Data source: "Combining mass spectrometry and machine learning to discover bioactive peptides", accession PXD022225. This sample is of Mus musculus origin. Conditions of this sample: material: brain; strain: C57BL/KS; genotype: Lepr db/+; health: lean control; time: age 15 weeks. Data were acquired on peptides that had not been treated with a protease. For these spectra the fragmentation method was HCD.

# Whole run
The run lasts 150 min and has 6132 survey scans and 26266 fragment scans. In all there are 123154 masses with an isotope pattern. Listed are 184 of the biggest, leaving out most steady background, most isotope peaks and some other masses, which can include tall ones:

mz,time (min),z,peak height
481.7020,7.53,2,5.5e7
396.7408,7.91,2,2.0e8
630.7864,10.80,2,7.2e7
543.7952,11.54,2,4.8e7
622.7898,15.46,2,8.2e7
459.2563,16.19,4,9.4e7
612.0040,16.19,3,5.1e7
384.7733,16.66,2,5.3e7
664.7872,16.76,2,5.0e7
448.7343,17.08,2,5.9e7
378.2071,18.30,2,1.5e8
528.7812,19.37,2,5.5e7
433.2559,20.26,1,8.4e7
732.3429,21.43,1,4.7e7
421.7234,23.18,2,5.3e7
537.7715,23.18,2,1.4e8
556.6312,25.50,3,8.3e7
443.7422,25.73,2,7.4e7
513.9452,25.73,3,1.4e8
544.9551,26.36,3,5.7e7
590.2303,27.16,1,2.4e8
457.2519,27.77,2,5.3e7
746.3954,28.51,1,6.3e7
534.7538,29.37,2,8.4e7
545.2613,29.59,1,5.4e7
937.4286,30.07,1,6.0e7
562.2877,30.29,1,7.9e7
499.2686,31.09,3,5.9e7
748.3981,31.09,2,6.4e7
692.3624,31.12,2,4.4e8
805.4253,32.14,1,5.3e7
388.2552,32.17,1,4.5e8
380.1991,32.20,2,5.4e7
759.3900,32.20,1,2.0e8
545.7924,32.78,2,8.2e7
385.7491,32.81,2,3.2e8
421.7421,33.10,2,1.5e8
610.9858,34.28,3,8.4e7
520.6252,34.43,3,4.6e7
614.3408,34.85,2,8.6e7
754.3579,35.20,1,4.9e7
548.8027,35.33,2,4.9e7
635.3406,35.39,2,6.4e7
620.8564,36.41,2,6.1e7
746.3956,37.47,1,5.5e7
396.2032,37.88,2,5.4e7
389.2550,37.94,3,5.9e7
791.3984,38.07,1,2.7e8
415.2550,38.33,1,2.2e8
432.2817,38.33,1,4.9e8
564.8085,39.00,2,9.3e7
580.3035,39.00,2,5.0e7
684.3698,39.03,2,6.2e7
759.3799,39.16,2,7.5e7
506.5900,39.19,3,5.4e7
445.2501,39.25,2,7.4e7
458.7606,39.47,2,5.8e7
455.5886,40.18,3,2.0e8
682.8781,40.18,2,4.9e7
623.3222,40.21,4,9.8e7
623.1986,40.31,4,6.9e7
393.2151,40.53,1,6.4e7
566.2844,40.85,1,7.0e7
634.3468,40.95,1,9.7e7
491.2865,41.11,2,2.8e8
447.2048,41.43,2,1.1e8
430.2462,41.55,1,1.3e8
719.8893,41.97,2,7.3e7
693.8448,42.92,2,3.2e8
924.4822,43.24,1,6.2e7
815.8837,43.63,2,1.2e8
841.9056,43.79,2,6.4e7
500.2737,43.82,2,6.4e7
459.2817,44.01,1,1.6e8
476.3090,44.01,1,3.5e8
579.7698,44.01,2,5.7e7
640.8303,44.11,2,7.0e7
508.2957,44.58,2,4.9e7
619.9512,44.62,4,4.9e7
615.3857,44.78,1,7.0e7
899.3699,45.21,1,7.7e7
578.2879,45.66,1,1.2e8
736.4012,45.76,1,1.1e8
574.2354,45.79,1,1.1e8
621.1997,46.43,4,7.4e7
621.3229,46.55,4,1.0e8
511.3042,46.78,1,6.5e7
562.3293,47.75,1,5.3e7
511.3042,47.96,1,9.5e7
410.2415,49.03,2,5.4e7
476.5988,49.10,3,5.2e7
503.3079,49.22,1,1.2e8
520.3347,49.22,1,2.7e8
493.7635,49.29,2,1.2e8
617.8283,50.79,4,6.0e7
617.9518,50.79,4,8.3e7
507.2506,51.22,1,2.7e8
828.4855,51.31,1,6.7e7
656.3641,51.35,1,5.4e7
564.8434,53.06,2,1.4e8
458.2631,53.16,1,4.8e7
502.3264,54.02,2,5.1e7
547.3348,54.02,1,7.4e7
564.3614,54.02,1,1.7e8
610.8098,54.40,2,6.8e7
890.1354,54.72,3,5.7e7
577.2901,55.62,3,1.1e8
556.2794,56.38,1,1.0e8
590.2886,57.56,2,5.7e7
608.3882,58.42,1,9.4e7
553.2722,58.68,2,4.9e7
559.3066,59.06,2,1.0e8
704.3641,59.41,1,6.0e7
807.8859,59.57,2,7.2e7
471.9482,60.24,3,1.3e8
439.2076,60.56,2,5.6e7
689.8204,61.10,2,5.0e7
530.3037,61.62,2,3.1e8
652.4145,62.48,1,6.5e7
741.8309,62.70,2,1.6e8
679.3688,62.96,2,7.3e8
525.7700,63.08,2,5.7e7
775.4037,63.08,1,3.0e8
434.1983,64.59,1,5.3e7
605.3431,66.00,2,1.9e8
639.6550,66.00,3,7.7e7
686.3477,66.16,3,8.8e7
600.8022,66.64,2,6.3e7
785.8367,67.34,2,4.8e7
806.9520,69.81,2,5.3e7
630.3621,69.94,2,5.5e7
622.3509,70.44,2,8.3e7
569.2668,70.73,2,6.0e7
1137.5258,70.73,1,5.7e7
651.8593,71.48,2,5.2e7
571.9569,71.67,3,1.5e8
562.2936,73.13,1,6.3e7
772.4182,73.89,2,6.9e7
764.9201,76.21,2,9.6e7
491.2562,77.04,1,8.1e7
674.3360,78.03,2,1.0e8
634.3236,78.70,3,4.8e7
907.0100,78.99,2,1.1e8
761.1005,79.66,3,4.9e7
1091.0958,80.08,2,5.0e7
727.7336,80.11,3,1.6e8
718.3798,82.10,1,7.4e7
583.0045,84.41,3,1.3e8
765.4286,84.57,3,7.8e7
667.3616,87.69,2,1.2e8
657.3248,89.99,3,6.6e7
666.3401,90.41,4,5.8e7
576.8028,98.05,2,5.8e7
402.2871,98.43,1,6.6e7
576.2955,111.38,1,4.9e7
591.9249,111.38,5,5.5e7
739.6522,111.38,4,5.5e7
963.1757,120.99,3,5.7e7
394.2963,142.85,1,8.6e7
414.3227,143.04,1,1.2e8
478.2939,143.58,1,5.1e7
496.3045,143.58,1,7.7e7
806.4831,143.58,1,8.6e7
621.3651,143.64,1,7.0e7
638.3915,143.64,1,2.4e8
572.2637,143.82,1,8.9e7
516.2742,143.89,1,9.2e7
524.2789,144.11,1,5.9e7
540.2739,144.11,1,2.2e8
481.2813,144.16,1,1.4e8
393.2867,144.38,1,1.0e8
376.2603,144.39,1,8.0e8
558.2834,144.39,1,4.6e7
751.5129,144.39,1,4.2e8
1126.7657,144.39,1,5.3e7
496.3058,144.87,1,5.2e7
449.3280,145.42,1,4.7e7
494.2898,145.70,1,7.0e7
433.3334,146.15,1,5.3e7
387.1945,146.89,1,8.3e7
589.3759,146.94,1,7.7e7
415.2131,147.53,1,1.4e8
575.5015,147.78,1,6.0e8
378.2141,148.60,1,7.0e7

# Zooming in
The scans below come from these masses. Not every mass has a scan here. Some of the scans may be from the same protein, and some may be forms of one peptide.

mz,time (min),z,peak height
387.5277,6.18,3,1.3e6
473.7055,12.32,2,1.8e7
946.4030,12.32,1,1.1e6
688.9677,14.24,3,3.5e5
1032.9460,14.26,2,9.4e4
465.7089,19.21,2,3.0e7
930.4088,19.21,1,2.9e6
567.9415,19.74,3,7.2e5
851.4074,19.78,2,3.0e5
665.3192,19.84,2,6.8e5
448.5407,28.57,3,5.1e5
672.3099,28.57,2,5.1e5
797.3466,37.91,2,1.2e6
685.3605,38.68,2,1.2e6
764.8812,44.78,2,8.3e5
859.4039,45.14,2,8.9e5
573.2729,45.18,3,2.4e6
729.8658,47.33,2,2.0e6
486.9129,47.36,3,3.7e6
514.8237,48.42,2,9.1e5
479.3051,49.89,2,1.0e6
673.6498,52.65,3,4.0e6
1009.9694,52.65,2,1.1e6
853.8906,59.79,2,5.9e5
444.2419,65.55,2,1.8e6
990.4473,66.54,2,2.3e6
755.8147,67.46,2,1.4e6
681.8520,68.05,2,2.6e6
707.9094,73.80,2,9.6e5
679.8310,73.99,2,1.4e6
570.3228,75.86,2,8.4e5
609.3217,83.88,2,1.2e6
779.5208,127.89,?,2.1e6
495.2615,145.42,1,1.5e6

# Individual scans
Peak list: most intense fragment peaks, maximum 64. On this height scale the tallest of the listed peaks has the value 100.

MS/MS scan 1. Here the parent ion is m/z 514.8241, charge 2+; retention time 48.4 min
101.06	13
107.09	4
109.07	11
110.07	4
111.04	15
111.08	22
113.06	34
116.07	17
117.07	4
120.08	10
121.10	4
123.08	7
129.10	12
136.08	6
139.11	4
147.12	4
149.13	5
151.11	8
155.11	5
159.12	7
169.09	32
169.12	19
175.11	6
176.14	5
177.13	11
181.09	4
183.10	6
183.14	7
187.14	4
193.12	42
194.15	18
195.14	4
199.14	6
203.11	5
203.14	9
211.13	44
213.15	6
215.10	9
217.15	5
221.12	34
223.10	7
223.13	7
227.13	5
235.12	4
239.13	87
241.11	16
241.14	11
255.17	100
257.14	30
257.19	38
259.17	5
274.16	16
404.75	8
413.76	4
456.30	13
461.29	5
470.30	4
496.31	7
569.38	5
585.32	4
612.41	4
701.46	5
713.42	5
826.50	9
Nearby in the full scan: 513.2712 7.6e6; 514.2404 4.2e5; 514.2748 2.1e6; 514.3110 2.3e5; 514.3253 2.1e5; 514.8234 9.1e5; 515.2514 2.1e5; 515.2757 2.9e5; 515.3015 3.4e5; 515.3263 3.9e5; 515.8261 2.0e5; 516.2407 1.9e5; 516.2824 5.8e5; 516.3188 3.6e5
Identified fragments: 203.14 (y(2)) | 701.46 (y(6)) | 215.10 (b(2)) | 585.32 (b(5)) | 713.42 (b(6)) | 826.50 (b(7)) | 413.76 (b(7)++) | 470.30 (b(8)++) | 404.75 (b(7)-H2O++) | 461.29 (b(8)-H2O++)
Proposed peptides:
1. [Acetyl]-ATLKEKLIA (prob. 90%)
From: L-lactate dehydrogenase B chain (Ldhb, P16125)

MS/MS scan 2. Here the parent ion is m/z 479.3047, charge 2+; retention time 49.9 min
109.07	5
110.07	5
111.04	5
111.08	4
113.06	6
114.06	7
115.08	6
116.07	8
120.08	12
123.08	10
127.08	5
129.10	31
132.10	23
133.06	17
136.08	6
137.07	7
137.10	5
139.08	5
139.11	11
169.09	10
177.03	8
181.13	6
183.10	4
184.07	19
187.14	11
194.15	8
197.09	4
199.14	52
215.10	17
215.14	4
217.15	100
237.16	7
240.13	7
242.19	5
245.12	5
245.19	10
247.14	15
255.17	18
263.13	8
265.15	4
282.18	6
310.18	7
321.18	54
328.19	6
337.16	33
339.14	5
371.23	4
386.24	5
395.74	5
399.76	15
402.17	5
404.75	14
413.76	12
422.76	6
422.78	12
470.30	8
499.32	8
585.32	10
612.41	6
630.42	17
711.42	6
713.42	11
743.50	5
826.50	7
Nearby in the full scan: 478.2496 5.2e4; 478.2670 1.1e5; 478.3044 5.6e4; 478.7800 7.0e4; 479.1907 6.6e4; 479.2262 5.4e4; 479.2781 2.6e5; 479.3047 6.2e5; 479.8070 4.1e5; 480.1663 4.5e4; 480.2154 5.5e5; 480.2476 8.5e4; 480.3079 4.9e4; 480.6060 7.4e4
Against scan 1, this peptide measures about 71.04 Da lighter. Shared peaks include that scan's b(2), b(5), b(6), b(7) and b(7)++. Shifted by that mass: that scan's y(2) to 132.10 (y(1) here), y(6) to 630.42 (y(5) here).
Identified fragments: 132.10 (y(1)) | 245.19 (y(2)) | 630.42 (y(5)) | 743.50 (y(6)) | 422.78 (y(7)++) | 114.06 (b(1)) | 215.10 (b(2)) | 328.19 (b(3)) | 585.32 (b(5)) | 713.42 (b(6)) | 826.50 (b(7)) | 413.76 (b(7)++) | 612.41 (y(5)-H2O) | 197.09 (b(2)-H2O) | 310.18 (b(3)-H2O) | 404.75 (b(7)-H2O++) | 470.30 (p-H2O++) | 371.23 (int LKE) | 386.24 (int KEK) | 499.32 (int LKEK)
Proposed peptides:
1. [Acetyl]-ATLKEKLI (prob. 99%)
From: L-lactate dehydrogenase B chain (Ldhb, P16125)

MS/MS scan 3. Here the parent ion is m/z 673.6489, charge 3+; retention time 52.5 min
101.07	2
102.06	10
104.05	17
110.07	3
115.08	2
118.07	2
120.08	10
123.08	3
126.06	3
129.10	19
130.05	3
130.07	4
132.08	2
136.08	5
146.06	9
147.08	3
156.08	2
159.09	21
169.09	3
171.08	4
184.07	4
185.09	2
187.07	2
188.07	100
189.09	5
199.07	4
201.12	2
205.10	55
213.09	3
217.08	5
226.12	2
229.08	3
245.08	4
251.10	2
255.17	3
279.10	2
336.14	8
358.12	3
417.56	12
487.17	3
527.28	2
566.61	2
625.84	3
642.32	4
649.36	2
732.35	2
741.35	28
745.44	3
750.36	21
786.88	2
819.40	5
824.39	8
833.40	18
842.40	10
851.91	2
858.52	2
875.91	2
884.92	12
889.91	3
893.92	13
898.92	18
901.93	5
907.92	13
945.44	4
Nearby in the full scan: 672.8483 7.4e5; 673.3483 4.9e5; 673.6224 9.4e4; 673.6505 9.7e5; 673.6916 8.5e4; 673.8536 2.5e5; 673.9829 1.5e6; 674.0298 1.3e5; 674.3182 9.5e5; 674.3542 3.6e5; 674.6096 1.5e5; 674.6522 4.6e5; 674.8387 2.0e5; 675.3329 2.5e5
Identified fragments: 205.10 (y(1)) | 336.14 (y(2)) | 786.88 (y(13)++) | 901.93 (y(15)++) | 945.44 (y(16)++) | 217.08 (b(2)) | 750.36 (b(13)++) | 842.40 (b(15)++) | 907.92 (b(16)++) | 199.07 (b(2)-H2O) | 741.35 (b(13)-H2O++) | 833.40 (b(15)-H2O++) | 898.92 (b(16)-H2O++) | 102.06 (a(1)) | 189.09 (a(2)) | 185.09 (int PS) | 213.09 (int DP) | 245.08 (int ED) | 104.05 (M immonium) | 159.09 (W immonium)
Proposed peptides:
1. ESTENAPRTRLEDPSMW (prob. 90%)
From: Pro-neuropeptide Y (Npy, P57774)

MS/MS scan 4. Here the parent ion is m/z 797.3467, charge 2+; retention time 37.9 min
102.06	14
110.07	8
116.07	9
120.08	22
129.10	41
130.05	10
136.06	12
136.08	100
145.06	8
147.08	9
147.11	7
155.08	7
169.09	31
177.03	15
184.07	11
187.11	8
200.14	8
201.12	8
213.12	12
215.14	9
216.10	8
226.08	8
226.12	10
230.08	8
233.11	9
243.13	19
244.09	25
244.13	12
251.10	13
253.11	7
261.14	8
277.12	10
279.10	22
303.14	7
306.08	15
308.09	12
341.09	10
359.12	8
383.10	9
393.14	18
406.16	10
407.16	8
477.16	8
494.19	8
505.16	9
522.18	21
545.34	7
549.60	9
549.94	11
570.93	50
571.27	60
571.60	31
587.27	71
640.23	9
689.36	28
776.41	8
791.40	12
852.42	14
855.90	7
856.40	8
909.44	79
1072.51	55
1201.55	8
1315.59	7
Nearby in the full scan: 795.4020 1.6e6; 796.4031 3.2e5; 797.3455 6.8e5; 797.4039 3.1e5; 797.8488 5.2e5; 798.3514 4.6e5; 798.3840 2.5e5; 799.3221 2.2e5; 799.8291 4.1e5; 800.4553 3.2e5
Identified fragments: 233.11 (y(2)) | 689.36 (y(6)) | 852.42 (y(7)) | 909.44 (y(8)) | 1072.51 (y(9)) | 1201.55 (y(10)) | 1315.59 (y(11)) | 279.10 (b(2)) | 393.14 (b(3)) | 522.18 (b(4)) | 505.16 (b(4)-NH3) | 251.10 (a(2)) | 494.19 (a(4)) | 359.12 (int DNE) | 407.16 (int NEY) | 102.06 (E immonium) | 136.08 (Y immonium)
Proposed peptides:
1. YDNEYGYSNRVVD (prob. 99%)
From: Glyceraldehyde-3-phosphate dehydrogenase (Gapdh, P16858) (or a close relative)

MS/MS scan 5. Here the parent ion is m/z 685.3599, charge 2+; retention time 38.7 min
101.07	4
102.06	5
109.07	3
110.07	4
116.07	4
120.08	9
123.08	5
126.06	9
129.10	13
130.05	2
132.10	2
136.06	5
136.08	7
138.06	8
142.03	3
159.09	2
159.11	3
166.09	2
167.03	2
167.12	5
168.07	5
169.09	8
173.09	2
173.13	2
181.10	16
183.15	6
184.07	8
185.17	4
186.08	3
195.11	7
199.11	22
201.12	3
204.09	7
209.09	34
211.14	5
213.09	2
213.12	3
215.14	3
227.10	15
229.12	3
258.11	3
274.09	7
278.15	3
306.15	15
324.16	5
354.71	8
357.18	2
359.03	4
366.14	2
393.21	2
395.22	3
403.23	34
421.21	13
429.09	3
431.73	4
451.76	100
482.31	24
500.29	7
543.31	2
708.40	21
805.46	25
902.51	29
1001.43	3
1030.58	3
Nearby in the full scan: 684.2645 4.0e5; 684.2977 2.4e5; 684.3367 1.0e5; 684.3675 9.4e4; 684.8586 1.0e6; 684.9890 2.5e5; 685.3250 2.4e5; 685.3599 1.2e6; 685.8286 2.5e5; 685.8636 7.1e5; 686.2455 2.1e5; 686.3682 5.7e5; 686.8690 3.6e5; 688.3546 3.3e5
Identified fragments: 132.10 (y(1)) | 708.40 (y(6)) | 354.71 (y(6)++) | 805.46 (y(7)) | 403.23 (y(7)++) | 902.51 (y(8)) | 451.76 (y(8)++) | 500.29 (y(9)++) | 227.10 (b(2)) | 211.14 (y(2)-H2O) | 209.09 (b(2)-H2O) | 102.06 (a(1)) | 199.11 (a(2)) | 167.12 (int PP-CO) | 195.11 (int PP)
Proposed peptides:
1. EPGSPPPPPREPL (prob. 99%)
From: TMF-regulated nuclear protein 1 (Trnp1, Q80ZI1)

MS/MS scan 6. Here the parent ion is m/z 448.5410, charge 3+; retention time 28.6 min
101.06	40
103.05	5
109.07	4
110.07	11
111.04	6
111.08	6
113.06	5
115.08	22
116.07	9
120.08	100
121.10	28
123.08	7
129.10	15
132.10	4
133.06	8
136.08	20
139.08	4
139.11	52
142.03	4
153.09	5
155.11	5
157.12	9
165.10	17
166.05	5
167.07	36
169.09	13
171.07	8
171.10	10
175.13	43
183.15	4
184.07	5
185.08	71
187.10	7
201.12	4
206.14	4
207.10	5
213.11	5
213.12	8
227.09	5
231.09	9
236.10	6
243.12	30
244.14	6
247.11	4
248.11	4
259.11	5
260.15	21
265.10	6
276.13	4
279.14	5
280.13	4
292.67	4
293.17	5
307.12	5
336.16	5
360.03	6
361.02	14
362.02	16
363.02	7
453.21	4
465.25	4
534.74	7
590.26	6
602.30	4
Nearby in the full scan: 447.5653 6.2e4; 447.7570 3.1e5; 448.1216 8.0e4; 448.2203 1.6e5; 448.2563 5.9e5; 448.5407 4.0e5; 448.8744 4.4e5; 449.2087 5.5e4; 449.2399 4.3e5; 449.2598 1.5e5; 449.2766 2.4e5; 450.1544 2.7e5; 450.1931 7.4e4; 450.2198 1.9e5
Identified fragments: 133.06 (y(1)) | 280.13 (y(2)) | 465.25 (y(4)) | 602.30 (y(5)) | 453.21 (y(8)++) | 534.74 (y(9)++) | 276.13 (b(2)) | 590.26 (y(10)-NH3++) | 259.11 (b(2)-NH3) | 110.07 (H immonium) | 120.08 (F immonium) | 136.08 (Y immonium)
Proposed peptides:
1. FQYDSTHGKFN (prob. 99%)
From: Glyceraldehyde-3-phosphate dehydrogenase (Gapdh, P16858)

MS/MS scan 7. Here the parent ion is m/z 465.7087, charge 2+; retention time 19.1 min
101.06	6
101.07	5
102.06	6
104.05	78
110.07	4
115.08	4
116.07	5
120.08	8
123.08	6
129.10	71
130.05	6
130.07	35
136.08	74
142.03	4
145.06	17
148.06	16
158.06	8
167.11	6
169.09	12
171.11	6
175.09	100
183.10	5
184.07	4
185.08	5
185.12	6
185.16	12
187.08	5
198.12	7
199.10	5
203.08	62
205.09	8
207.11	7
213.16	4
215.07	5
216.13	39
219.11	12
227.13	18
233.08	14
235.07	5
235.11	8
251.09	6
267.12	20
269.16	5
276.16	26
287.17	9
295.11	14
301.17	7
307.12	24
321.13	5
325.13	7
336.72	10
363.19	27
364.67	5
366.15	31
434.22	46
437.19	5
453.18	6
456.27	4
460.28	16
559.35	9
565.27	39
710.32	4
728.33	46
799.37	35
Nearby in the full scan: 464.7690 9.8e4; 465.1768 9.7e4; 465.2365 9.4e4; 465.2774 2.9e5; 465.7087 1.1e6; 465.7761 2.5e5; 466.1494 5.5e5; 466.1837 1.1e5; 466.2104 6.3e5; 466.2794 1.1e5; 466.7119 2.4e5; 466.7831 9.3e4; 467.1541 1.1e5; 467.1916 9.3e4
Identified fragments: 148.06 (y(1)) | 276.16 (y(2)) | 363.19 (y(3)) | 434.22 (y(4)) | 565.27 (y(5)) | 728.33 (y(6)) | 364.67 (y(6)++) | 799.37 (y(7)) | 203.08 (b(2)) | 366.15 (b(3)) | 130.05 (y(1)-H2O) | 710.32 (y(6)-H2O) | 175.09 (a(2)) | 198.12 (int SK-H2O) | 207.11 (int AY-CO) | 216.13 (int SK) | 235.11 (int AY) | 267.12 (int YM-CO) | 269.16 (int ASK-H2O) | 287.17 (int ASK) | 295.11 (int YM) | 437.19 (int AYMA) | 453.18 (int YMAS) | 102.06 (E immonium) | 104.05 (M immonium) | 136.08 (Y immonium)
Proposed peptides:
1. MAYMASKE (prob. 99%)
From: Glyceraldehyde-3-phosphate dehydrogenase (Gapdh, P16858)

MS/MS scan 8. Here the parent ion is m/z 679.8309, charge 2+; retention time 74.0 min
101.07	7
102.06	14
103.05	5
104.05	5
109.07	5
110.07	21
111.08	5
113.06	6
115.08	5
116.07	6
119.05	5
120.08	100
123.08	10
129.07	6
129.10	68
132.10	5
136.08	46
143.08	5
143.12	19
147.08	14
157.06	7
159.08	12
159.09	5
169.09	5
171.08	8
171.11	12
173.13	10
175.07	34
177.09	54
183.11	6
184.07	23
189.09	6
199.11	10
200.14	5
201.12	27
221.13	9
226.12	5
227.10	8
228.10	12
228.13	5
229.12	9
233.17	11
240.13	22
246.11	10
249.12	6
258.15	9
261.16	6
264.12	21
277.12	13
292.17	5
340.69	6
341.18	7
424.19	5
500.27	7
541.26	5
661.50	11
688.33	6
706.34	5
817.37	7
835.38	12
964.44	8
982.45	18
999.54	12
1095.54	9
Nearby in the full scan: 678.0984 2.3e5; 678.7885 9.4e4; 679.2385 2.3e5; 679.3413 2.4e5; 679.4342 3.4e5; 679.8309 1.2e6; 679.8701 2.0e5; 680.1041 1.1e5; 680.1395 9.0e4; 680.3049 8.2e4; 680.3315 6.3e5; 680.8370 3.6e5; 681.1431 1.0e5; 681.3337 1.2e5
Identified fragments: 177.09 (y(2)) | 264.12 (y(3)) | 258.15 (b(2)) | 706.34 (b(6)) | 835.38 (b(7)) | 982.45 (b(8)) | 1095.54 (b(9)) | 159.08 (y(2)-H2O) | 246.11 (y(3)-H2O) | 240.13 (b(2)-H2O) | 541.26 (b(5)-H2O) | 688.33 (b(6)-H2O) | 817.37 (b(7)-H2O) | 964.44 (b(8)-H2O) | 102.06 (a(1)) | 424.19 (int FEF) | 120.08 (F immonium)
Proposed peptides:
1. EKETAFEFLSSA (prob. 99%)
From: Malate dehydrogenase, cytoplasmic (Mdh1, P14152)

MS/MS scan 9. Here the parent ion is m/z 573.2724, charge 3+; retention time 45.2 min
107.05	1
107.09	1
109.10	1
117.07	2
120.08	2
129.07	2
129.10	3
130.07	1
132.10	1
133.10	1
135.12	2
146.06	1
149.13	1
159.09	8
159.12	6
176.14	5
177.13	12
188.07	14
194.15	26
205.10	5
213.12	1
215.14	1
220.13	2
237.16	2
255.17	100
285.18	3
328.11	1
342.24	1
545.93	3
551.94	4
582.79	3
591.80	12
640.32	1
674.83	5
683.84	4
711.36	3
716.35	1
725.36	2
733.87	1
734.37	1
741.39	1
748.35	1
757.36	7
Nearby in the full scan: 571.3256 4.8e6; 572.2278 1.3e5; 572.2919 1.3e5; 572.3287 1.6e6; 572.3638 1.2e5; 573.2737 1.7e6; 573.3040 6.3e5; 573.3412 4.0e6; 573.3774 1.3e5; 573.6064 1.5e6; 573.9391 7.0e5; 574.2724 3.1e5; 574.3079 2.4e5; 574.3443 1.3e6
Identified fragments: 205.10 (y(1)) | 591.80 (b(10)++) | 640.32 (b(11)++) | 683.84 (b(12)++) | 757.36 (b(13)++) | 582.79 (b(10)-H2O++) | 674.83 (b(12)-H2O++) | 748.35 (b(13)-H2O++) | 551.94 (p-CH4SO+++) | 159.09 (W immonium)
Proposed peptides:
1. ENAPRTRLEDPSM[Oxidation]W (prob. 90%)
From: Pro-neuropeptide Y (Npy, P57774)

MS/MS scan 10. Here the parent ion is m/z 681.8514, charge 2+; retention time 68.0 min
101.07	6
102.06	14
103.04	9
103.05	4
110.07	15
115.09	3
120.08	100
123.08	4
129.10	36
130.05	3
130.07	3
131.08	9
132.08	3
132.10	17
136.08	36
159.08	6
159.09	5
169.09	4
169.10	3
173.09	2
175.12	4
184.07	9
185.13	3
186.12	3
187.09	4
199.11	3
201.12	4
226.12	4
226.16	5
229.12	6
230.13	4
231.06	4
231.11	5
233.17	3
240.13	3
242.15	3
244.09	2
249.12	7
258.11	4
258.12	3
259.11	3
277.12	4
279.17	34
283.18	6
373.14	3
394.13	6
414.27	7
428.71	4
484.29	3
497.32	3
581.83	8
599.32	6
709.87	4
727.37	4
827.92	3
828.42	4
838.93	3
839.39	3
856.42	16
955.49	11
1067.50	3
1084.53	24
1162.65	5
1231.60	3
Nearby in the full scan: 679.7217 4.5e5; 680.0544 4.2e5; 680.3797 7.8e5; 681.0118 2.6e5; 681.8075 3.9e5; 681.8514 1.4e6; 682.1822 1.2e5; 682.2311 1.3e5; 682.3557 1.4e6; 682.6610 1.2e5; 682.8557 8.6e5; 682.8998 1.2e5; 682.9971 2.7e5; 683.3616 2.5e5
Identified fragments: none made
Proposed peptides: no confident match

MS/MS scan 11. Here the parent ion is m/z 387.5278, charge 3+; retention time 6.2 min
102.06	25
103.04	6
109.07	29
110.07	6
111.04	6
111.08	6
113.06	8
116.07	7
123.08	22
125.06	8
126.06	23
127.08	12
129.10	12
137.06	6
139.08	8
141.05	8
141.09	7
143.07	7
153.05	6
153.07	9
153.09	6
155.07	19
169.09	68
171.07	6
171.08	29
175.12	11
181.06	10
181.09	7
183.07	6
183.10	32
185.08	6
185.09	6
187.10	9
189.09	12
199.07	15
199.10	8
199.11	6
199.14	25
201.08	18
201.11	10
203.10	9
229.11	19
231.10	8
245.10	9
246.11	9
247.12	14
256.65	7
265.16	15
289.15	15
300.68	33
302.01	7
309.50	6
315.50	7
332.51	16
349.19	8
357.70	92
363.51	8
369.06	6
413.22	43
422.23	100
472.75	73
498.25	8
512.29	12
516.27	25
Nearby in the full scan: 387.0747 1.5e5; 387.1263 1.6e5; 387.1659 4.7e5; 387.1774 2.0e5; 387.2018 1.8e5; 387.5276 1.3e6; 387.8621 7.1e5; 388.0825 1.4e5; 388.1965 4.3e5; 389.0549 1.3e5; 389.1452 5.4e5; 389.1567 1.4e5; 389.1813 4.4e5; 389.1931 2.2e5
Relative to scan 3, the neutral mass is about 858.36 Da lighter. Moved by the same mass, divided by the ion's charge: that scan's y(13)++ to 357.70 (y(6)++ here), y(15)++ to 472.75 (y(8)++ here), y(16)++ to 516.27 (y(9)++ here).
Identified fragments: 175.12 (y(1)) | 265.16 (y(4)++) | 300.68 (y(5)++) | 357.70 (y(6)++) | 422.23 (y(7)++) | 472.75 (y(8)++) | 315.50 (y(8)+++) | 516.27 (y(9)++) | 512.29 (y(4)-NH3) | 256.65 (y(4)-NH3++) | 349.19 (y(6)-NH3++) | 413.22 (y(7)-H2O++) | 199.07 (b(2)-H2O) | 102.06 (a(1)) | 189.09 (a(2)) | 203.10 (int TE-CO) | 231.10 (int TE)
Proposed peptides:
1. ESTENAPRTR (prob. 99%)
From: Pro-neuropeptide Y (Npy, P57774)

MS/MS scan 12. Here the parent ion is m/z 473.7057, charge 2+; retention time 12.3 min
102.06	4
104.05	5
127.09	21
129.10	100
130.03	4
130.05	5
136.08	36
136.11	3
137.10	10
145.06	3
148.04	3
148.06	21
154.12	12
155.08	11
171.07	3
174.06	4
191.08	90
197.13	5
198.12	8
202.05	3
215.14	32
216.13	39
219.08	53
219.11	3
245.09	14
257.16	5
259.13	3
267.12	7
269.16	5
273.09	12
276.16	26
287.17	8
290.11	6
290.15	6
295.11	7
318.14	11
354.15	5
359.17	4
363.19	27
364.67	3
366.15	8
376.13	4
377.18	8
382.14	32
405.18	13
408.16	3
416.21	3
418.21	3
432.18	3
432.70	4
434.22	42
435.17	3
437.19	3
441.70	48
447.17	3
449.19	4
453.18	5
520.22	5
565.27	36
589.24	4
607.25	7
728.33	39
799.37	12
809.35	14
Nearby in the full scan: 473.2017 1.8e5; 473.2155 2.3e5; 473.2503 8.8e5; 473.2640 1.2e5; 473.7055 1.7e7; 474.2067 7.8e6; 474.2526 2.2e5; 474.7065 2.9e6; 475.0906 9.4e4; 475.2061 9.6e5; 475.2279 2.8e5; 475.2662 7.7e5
Relative to scan 7, the neutral mass is about 15.99 Da heavier. Shared peaks include that scan's y(1), y(2), y(3), y(4), y(5), y(6), y(6)++ and y(7). Moved by the same mass: scan 7's b(2) to 219.08, b(3) to 382.14.
Identified fragments: 148.06 (y(1)) | 276.16 (y(2)) | 363.19 (y(3)) | 434.22 (y(4)) | 565.27 (y(5)) | 728.33 (y(6)) | 364.67 (y(6)++) | 799.37 (y(7)) | 219.08 (b(2)) | 382.14 (b(3)) | 130.05 (y(1)-H2O) | 259.13 (y(2)-NH3) | 416.21 (y(4)-H2O) | 155.08 (b(2)-CH4SO) | 318.14 (b(3)-CH4SO) | 449.19 (b(4)-CH4SO) | 520.22 (b(5)-CH4SO) | 607.25 (b(6)-CH4SO) | 191.08 (a(2)) | 354.15 (a(3)) | 441.70 (p-CH4SO++) | 198.12 (int SK-H2O) | 216.13 (int SK) | 267.12 (int YM-CO) | 269.16 (int ASK-H2O) | 287.17 (int ASK) | 295.11 (int YM) | 366.15 (int AYM) | 418.21 (int MASK) | 437.19 (int AYMA) | 453.18 (int YMAS) | 102.06 (E immonium) | 104.05 (M immonium) | 136.08 (Y immonium)
Proposed peptides:
1. M[Oxidation]AYMASKE (prob. 99%)
From: Glyceraldehyde-3-phosphate dehydrogenase (Gapdh, P16858)

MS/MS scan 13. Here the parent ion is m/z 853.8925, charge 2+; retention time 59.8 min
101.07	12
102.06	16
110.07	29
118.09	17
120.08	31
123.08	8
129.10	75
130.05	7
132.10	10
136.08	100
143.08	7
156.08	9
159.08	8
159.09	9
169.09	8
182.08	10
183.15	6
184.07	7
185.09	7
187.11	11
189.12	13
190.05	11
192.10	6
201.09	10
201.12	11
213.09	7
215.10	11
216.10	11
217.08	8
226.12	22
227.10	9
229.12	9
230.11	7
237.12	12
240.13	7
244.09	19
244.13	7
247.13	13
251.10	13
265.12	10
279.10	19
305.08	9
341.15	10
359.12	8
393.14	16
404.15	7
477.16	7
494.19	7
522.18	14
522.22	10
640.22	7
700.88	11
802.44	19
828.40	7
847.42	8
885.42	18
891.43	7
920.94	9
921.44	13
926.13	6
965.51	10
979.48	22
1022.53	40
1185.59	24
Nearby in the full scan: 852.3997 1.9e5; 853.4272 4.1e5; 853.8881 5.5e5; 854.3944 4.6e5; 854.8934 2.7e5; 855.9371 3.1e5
Against scan 4, this peptide measures about 113.09 Da heavier. Recurring here: scan 4's b(2), b(3) and b(4). Moved by the same mass: that scan's y(6) to 802.44 (y(7) here), y(7) to 965.51 (y(8) here), y(8) to 1022.53 (y(9) here), y(9) to 1185.59 (y(10) here).
Identified fragments: 132.10 (y(1)) | 247.13 (y(2)) | 802.44 (y(7)) | 965.51 (y(8)) | 1022.53 (y(9)) | 1185.59 (y(10)) | 279.10 (b(2)) | 393.14 (b(3)) | 522.18 (b(4)) | 229.12 (y(2)-H2O) | 251.10 (a(2)) | 494.19 (a(4)) | 359.12 (int DNE) | 102.06 (E immonium) | 136.08 (Y immonium)
Proposed peptides:
1. YDNEYGYSNRVVDL (prob. 99%)
From: Glyceraldehyde-3-phosphate dehydrogenase (Gapdh, P16858) (or a close relative)

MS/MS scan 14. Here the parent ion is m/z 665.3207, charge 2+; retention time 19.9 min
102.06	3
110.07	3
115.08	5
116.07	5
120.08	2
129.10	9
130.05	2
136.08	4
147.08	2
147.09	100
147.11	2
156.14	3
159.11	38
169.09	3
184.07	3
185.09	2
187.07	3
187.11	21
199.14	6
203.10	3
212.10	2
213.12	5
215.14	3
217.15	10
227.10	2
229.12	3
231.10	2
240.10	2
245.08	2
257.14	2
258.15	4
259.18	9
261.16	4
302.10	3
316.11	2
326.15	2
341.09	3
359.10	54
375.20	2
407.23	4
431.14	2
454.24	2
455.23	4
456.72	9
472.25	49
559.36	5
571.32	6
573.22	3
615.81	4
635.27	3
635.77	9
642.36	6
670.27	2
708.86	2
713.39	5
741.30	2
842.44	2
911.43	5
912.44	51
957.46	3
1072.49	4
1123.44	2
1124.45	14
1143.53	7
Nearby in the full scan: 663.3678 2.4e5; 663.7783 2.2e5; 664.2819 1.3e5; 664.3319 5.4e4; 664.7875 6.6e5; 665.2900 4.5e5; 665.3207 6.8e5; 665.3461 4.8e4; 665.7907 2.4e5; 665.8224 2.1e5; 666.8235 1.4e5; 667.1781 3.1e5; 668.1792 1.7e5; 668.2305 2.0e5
Identified fragments: 147.11 (y(1)) | 261.16 (y(2)) | 375.20 (y(3)) | 472.25 (y(4)) | 571.32 (y(5)) | 642.36 (y(6)) | 713.39 (y(7)) | 842.44 (y(8)) | 957.46 (y(9)) | 1072.49 (y(10)) | 1143.53 (y(11)) | 187.11 (b(2)) | 258.15 (b(3)) | 129.10 (y(1)-H2O) | 454.24 (y(4)-H2O) | 455.23 (y(4)-NH3) | 670.27 (b(7)-H2O) | 741.30 (b(8)-H2O) | 159.11 (a(2)) | 302.10 (int ADD) | 316.11 (int DEA) | 326.15 (int PNN) | 431.14 (int ADDE) | 102.06 (E immonium)
Proposed peptides:
1. SVADDEAAVPNNK (prob. 99%)
From: L-lactate dehydrogenase B chain (Ldhb, P16125)

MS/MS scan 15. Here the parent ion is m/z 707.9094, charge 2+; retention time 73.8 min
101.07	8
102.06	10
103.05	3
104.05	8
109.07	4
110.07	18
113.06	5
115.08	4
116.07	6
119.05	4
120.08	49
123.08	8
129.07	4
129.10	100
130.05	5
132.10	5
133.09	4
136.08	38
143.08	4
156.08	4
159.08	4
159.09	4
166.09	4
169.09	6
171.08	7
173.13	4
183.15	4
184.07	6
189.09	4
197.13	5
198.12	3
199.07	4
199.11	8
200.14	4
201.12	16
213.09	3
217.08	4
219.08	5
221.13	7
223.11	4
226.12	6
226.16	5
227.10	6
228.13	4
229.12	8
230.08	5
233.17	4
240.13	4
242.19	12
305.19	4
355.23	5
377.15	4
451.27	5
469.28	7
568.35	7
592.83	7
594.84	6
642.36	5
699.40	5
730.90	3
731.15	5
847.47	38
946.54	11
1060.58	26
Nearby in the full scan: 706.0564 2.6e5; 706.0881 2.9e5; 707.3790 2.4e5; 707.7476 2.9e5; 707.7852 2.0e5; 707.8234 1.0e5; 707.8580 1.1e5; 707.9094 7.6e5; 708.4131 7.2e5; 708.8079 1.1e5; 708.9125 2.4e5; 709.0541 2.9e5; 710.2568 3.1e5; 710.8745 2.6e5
Identified fragments: 132.10 (y(1)) | 847.47 (y(7)) | 946.54 (y(8)) | 1060.58 (y(9)) | 594.84 (y(10)++) | 355.23 (b(3)) | 469.28 (b(4)) | 568.35 (b(5)) | 592.83 (b(10)++) | 642.36 (b(11)++) | 451.27 (b(4)-H2O) | 699.40 (p-NH3++) | 102.06 (E immonium) | 120.08 (F immonium)
Proposed peptides:
1. [Acetyl]-ALKNVPFRSEVL (prob. 99%)
From: Lymphocyte cytosolic protein 2 (Lcp2, Q60787)

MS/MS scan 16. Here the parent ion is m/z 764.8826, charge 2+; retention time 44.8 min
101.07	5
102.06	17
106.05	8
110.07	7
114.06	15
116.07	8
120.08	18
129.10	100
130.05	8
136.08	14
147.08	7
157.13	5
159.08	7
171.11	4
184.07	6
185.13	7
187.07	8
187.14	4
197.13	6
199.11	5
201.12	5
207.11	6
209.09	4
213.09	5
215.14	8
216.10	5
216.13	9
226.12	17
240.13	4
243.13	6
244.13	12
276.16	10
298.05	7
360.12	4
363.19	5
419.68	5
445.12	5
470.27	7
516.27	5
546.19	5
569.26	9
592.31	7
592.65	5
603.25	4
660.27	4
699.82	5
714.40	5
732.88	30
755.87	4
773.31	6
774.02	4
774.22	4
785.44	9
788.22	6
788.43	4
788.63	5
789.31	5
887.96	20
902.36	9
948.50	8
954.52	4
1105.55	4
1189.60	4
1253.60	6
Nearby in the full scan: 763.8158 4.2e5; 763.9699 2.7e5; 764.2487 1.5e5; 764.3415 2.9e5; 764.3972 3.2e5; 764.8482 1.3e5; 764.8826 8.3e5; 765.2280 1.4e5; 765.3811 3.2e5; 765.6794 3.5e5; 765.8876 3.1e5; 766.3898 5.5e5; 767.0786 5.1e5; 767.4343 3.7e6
Identified fragments: 276.16 (y(2)) | 363.19 (y(3)) | 470.27 (b(4)) | 714.40 (b(6)) | 785.44 (b(7)) | 948.50 (b(8)) | 1253.60 (b(11)) | 130.05 (y(1)-H2O) | 1189.60 (b(11)-CH4SO) | 732.88 (p-CH4SO++) | 755.87 (p-H2O++) | 102.06 (E immonium) | 136.08 (Y immonium)
Proposed peptides:
1. RVVDLMAYM[Oxidation]ASKE (prob. 90%)
From: Glyceraldehyde-3-phosphate dehydrogenase (Gapdh, P16858)

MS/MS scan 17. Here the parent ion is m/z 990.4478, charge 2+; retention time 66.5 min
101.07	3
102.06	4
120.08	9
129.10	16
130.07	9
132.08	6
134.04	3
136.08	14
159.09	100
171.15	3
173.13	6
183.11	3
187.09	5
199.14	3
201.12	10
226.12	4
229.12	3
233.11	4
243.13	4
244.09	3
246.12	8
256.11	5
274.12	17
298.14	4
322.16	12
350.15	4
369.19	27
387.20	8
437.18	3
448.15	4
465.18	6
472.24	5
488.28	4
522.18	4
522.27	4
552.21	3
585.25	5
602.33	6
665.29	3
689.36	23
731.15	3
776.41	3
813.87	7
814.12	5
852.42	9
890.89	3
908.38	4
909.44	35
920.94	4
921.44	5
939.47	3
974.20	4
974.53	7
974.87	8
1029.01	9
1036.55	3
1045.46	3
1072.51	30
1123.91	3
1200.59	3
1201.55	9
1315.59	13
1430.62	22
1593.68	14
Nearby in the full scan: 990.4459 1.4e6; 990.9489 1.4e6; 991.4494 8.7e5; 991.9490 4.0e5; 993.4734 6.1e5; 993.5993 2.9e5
Compared with scan 4, the neutral mass is about 386.20 Da heavier. Recurring here: scan 4's y(2), y(6), y(7), y(8), y(9), y(10) and y(11). Shifted by that mass: scan 4's b(2) to 665.29 (b(5) here), b(4) to 908.38 (b(7) here).
Identified fragments: 134.04 (y(1)) | 233.11 (y(2)) | 488.28 (y(4)) | 602.33 (y(5)) | 689.36 (y(6)) | 852.42 (y(7)) | 909.44 (y(8)) | 1072.51 (y(9)) | 1201.55 (y(10)) | 1315.59 (y(11)) | 1430.62 (y(12)) | 1593.68 (y(13)) | 201.12 (b(2)) | 387.20 (b(3)) | 665.29 (b(5)) | 908.38 (b(7)) | 183.11 (b(2)-H2O) | 369.19 (b(3)-H2O) | 173.13 (a(2)) | 171.15 (int VV-CO) | 199.14 (int VV) | 244.09 (int NE) | 246.12 (int SW-CO) | 256.11 (int SW-H2O) | 274.12 (int SW) | 322.16 (int WY-CO) | 350.15 (int WY) | 437.18 (int SWY) | 465.18 (int WYD) | 522.18 (int YDNE) | 552.21 (int SWYD) | 102.06 (E immonium) | 136.08 (Y immonium) | 159.09 (W immonium)
Proposed peptides:
1. ISWYDNEYGYSNRVVD (prob. 99%)
From: Glyceraldehyde-3-phosphate dehydrogenase (Gapdh, P16858)

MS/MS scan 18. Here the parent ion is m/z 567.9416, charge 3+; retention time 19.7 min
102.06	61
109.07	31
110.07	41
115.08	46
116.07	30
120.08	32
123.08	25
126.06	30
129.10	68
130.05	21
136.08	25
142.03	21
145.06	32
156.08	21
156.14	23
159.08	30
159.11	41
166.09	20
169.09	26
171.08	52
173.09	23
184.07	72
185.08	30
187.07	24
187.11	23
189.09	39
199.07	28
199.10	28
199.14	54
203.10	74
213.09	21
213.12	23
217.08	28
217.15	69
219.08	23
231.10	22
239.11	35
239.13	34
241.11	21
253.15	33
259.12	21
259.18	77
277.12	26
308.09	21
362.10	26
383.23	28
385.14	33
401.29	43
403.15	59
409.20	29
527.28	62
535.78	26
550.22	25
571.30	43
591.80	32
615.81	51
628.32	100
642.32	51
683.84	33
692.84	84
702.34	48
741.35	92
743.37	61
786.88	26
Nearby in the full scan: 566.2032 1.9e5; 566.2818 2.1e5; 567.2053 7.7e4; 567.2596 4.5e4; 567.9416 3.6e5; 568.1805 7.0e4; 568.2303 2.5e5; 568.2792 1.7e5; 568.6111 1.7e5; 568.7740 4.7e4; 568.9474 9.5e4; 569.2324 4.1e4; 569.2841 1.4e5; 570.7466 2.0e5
Compared with scan 3, this peptide measures about 317.12 Da lighter. Recurring here: scan 3's b(2). Shifted by that mass, divided by the ion's charge: that scan's y(15)++ to 743.37 (y(13)++ here), y(16)++ to 786.88 (y(14)++ here).
Identified fragments: 203.10 (y(2)) | 535.78 (y(9)++) | 571.30 (y(10)++) | 743.37 (y(13)++) | 786.88 (y(14)++) | 217.08 (b(2)) | 628.32 (b(11)++) | 692.84 (b(12)++) | 199.07 (b(2)-H2O) | 683.84 (b(12)-H2O++) | 741.35 (b(13)-H2O++) | 102.06 (a(1)) | 189.09 (a(2))
Proposed peptides:
1. ESTENAPRTRLEDPS (prob. 99%)
From: Pro-neuropeptide Y (Npy, P57774)

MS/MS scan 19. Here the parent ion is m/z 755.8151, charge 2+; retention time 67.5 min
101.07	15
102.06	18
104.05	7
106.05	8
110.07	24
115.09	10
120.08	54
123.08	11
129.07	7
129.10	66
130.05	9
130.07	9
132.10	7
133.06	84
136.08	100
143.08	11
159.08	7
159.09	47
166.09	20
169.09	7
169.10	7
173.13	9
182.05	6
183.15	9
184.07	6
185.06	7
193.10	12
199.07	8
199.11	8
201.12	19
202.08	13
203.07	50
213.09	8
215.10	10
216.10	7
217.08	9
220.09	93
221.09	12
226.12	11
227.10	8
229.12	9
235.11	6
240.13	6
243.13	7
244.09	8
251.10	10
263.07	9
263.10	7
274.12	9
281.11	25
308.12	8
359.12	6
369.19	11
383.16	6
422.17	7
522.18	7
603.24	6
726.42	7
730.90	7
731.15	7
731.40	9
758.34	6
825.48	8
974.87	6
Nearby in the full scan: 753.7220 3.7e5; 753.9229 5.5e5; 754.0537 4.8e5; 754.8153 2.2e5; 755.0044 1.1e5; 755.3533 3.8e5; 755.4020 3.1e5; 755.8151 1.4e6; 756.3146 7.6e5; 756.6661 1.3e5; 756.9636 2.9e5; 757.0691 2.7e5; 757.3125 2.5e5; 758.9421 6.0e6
Relative to scan 17, the neutral mass is about 469.27 Da lighter. Shared peaks include scan 17's b(2). Shifted by that mass: that scan's y(5) to 133.06 (y(1) here), y(6) to 220.09 (y(2) here), y(7) to 383.16 (y(3) here), y(9) to 603.24 (y(5) here).
Identified fragments: 133.06 (y(1)) | 220.09 (y(2)) | 383.16 (y(3)) | 603.24 (y(5)) | 201.12 (b(2)) | 202.08 (y(2)-H2O) | 203.07 (y(2)-NH3) | 422.17 (y(4)-H2O) | 369.19 (b(3)-H2O) | 173.13 (a(2)) | 193.10 (int YG-CO) | 216.10 (int NE-CO) | 221.09 (int YG) | 244.09 (int NE) | 251.10 (int YS) | 274.12 (int SW) | 308.12 (int GYS) | 359.12 (int DNE) | 522.18 (int YDNE) | 102.06 (E immonium) | 136.08 (Y immonium) | 159.09 (W immonium)
Proposed peptides:
1. ISWYDNEYGYSN (prob. 90%)
From: Glyceraldehyde-3-phosphate dehydrogenase (Gapdh, P16858)

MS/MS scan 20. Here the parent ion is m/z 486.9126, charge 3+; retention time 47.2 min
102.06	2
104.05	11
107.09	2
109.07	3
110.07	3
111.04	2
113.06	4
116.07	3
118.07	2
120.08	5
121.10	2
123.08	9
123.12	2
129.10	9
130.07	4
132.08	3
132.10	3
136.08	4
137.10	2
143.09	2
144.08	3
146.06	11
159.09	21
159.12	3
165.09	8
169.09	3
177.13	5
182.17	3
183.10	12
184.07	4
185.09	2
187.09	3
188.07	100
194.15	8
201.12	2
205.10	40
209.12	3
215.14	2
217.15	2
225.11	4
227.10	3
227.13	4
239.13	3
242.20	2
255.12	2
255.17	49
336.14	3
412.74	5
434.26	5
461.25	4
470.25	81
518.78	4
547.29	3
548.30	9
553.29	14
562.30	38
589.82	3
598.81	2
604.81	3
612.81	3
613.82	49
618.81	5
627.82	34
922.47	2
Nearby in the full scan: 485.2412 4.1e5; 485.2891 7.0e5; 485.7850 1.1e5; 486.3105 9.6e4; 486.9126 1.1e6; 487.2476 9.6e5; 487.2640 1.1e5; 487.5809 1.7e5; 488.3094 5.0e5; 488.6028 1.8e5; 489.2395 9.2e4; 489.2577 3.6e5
Against scan 3, the neutral mass is about 560.21 Da lighter. Shared peaks include that scan's y(1) and y(2). Moved by the same mass, divided by the ion's charge: that scan's b(13)++ to 470.25 (b(8)++ here), b(15)++ to 562.30 (b(10)++ here), b(16)++ to 627.82 (b(11)++ here).
Identified fragments: 205.10 (y(1)) | 336.14 (y(2)) | 412.74 (b(7)++) | 470.25 (b(8)++) | 518.78 (b(9)++) | 562.30 (b(10)++) | 627.82 (b(11)++) | 187.09 (y(1)-H2O) | 922.47 (b(8)-NH3) | 461.25 (b(8)-H2O++) | 553.29 (b(10)-H2O++) | 618.81 (b(11)-H2O++) | 185.09 (int PS) | 102.06 (E immonium) | 104.05 (M immonium) | 159.09 (W immonium)
Proposed peptides:
1. APRTRLEDPSMW (prob. 90%)
From: Pro-neuropeptide Y (Npy, P57774)

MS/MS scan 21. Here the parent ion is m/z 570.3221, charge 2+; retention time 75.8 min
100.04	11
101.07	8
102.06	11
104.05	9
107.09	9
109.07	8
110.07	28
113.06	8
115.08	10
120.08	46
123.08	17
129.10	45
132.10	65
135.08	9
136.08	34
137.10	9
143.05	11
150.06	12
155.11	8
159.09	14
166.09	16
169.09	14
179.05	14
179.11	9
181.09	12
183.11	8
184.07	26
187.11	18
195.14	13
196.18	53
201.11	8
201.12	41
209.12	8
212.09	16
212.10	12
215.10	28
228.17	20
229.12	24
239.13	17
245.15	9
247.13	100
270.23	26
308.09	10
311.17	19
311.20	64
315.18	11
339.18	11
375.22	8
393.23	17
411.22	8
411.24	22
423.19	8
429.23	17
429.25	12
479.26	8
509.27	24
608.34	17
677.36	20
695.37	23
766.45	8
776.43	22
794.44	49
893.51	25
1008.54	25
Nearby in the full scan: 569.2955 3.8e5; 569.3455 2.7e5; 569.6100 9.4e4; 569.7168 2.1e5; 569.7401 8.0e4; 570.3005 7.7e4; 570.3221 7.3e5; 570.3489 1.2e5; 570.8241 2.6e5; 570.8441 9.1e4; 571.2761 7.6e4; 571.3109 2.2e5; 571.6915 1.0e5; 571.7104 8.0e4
Identified fragments: 132.10 (y(1)) | 247.13 (y(2)) | 509.27 (b(5)) | 608.34 (b(6)) | 695.37 (b(7)) | 794.44 (b(8)) | 893.51 (b(9)) | 1008.54 (b(10)) | 229.12 (y(2)-H2O) | 677.36 (b(7)-H2O) | 776.43 (b(8)-H2O) | 766.45 (a(8)) | 311.17 (int PNV)
Proposed peptides:
1. VPTPNVSVVDL (prob. 90%)
2. VTPPNVSVVDL (prob. 10%)
From: Glyceraldehyde-3-phosphate dehydrogenase (Gapdh, P16858) (or a close relative)

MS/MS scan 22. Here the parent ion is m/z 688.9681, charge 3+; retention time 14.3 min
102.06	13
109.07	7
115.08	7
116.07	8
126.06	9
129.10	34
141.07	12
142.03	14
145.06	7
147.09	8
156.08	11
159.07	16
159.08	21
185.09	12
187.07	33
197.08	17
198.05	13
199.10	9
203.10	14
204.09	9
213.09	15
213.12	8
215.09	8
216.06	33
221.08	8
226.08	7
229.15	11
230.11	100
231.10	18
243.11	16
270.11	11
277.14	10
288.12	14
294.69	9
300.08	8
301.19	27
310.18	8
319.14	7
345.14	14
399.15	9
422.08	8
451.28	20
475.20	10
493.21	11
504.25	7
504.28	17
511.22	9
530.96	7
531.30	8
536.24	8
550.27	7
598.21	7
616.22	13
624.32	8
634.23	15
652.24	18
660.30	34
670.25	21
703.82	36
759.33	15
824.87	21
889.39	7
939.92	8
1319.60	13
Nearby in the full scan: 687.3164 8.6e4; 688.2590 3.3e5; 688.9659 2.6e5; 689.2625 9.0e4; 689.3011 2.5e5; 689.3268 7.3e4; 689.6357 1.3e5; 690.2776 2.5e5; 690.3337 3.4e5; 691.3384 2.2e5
Identified fragments: 221.08 (y(2)) | 1319.60 (y(12)) | 660.30 (y(12)++) | 703.82 (y(13)++) | 824.87 (y(15)++) | 889.39 (y(16)++) | 939.92 (y(17)++) | 187.07 (b(2)) | 288.12 (b(3)) | 759.33 (y(14)-NH3++) | 270.11 (b(3)-H2O) | 399.15 (b(4)-H2O) | 159.08 (a(2)) | 345.14 (int TEN) | 102.06 (E immonium)
Proposed peptides:
1. GETENQSPASEEEKEAKSD (prob. 90%)
From: Non-histone chromosomal protein HMG-14 (Hmgn1, P18608)

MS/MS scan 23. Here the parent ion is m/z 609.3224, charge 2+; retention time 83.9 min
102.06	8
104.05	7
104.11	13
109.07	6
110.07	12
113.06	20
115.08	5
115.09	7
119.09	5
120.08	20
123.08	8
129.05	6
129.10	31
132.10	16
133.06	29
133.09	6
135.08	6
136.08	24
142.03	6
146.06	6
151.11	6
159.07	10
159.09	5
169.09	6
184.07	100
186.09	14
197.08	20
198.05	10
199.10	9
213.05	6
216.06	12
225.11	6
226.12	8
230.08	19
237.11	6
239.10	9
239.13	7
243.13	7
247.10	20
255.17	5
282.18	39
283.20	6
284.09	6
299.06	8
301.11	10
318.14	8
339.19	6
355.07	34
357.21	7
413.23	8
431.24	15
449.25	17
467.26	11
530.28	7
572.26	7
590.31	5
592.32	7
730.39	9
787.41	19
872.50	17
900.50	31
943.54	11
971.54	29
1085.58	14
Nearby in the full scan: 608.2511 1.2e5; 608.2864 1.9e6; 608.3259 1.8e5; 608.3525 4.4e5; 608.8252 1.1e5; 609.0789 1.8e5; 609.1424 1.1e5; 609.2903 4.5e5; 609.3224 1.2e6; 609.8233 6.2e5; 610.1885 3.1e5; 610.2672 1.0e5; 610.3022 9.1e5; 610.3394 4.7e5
Identified fragments: 133.06 (y(1)) | 247.10 (y(2)) | 318.14 (y(3)) | 530.28 (b(4)) | 730.39 (b(6)) | 787.41 (b(7)) | 900.50 (b(8)) | 971.54 (b(9)) | 1085.58 (b(10)) | 230.08 (y(2)-NH3) | 301.11 (y(3)-NH3) | 146.06 (a(1)) | 872.50 (a(8)) | 943.54 (a(9)) | 104.05 (M immonium)
Proposed peptides:
1. [Acetyl]-MLSRLSGLANN (prob. 99%)
From: Golgb1 protein (Golgb1, B2RWW2)

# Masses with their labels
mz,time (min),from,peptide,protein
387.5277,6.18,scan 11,ESTENAPRTR,Npy
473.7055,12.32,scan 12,M[Oxidation]AYMASKE,Gapdh
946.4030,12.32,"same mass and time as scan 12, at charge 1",M[Oxidation]AYMASKE,Gapdh
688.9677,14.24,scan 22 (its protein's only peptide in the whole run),GETENQSPASEEEKEAKSD,Hmgn1 (rests on one peptide)
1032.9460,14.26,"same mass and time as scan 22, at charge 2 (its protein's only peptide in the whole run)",GETENQSPASEEEKEAKSD,Hmgn1 (rests on one peptide)
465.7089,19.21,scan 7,MAYMASKE,Gapdh
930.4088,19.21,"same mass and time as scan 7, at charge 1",MAYMASKE,Gapdh
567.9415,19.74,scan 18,ESTENAPRTRLEDPS,Npy
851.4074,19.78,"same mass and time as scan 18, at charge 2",ESTENAPRTRLEDPS,Npy
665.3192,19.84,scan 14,SVADDEAAVPNNK,Ldhb
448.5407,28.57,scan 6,FQYDSTHGKFN,Gapdh
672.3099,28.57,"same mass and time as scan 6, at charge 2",FQYDSTHGKFN,Gapdh
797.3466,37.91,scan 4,YDNEYGYSNRVVD,Gapdh (or a close relative)
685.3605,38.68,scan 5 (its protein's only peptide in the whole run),EPGSPPPPPREPL,Trnp1 (rests on one peptide)
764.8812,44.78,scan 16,RVVDLMAYM[Oxidation]ASKE,Gapdh
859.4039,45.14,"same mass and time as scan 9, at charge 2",ENAPRTRLEDPSM[Oxidation]W,Npy
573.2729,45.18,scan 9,ENAPRTRLEDPSM[Oxidation]W,Npy
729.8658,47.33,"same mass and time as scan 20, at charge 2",APRTRLEDPSMW,Npy
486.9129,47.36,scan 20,APRTRLEDPSMW,Npy
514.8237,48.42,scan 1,[Acetyl]-ATLKEKLIA,Ldhb
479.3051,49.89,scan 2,[Acetyl]-ATLKEKLI,Ldhb
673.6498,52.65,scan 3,ESTENAPRTRLEDPSMW,Npy
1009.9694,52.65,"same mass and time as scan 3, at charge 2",ESTENAPRTRLEDPSMW,Npy
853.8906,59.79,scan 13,YDNEYGYSNRVVDL,Gapdh (or a close relative)
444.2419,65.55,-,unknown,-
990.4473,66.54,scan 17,ISWYDNEYGYSNRVVD,Gapdh
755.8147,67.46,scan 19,ISWYDNEYGYSN,Gapdh
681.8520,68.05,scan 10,unknown,-
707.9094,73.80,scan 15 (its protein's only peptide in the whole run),[Acetyl]-ALKNVPFRSEVL,Lcp2 (rests on one peptide)
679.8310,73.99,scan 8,EKETAFEFLSSA,Mdh1
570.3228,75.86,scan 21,VPTPNVSVVDL,Gapdh (or a close relative)
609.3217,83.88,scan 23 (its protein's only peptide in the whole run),[Acetyl]-MLSRLSGLANN,Golgb1 (rests on one peptide)
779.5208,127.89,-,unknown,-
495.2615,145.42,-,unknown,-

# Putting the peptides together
- Scans 1, 2 and 14: 3 peptides of L-lactate dehydrogenase B chain (Ldhb, P16125). These scans cover residues 2-23 of its 334 residues.
- Scans 3, 9, 11, 18 and 20: 5 peptides of Pro-neuropeptide Y (Npy, P57774). These scans cover residues 81-97 of its 97 residues.
- Scans 4, 6, 7, 12, 13, 16, 17, 19 and 21: 8 peptides of Glyceraldehyde-3-phosphate dehydrogenase (Gapdh, P16858). These scans cover residues 45-55, 233-243 and 309-333 of its 333 residues. 3 of the peptides could also come from a close relative.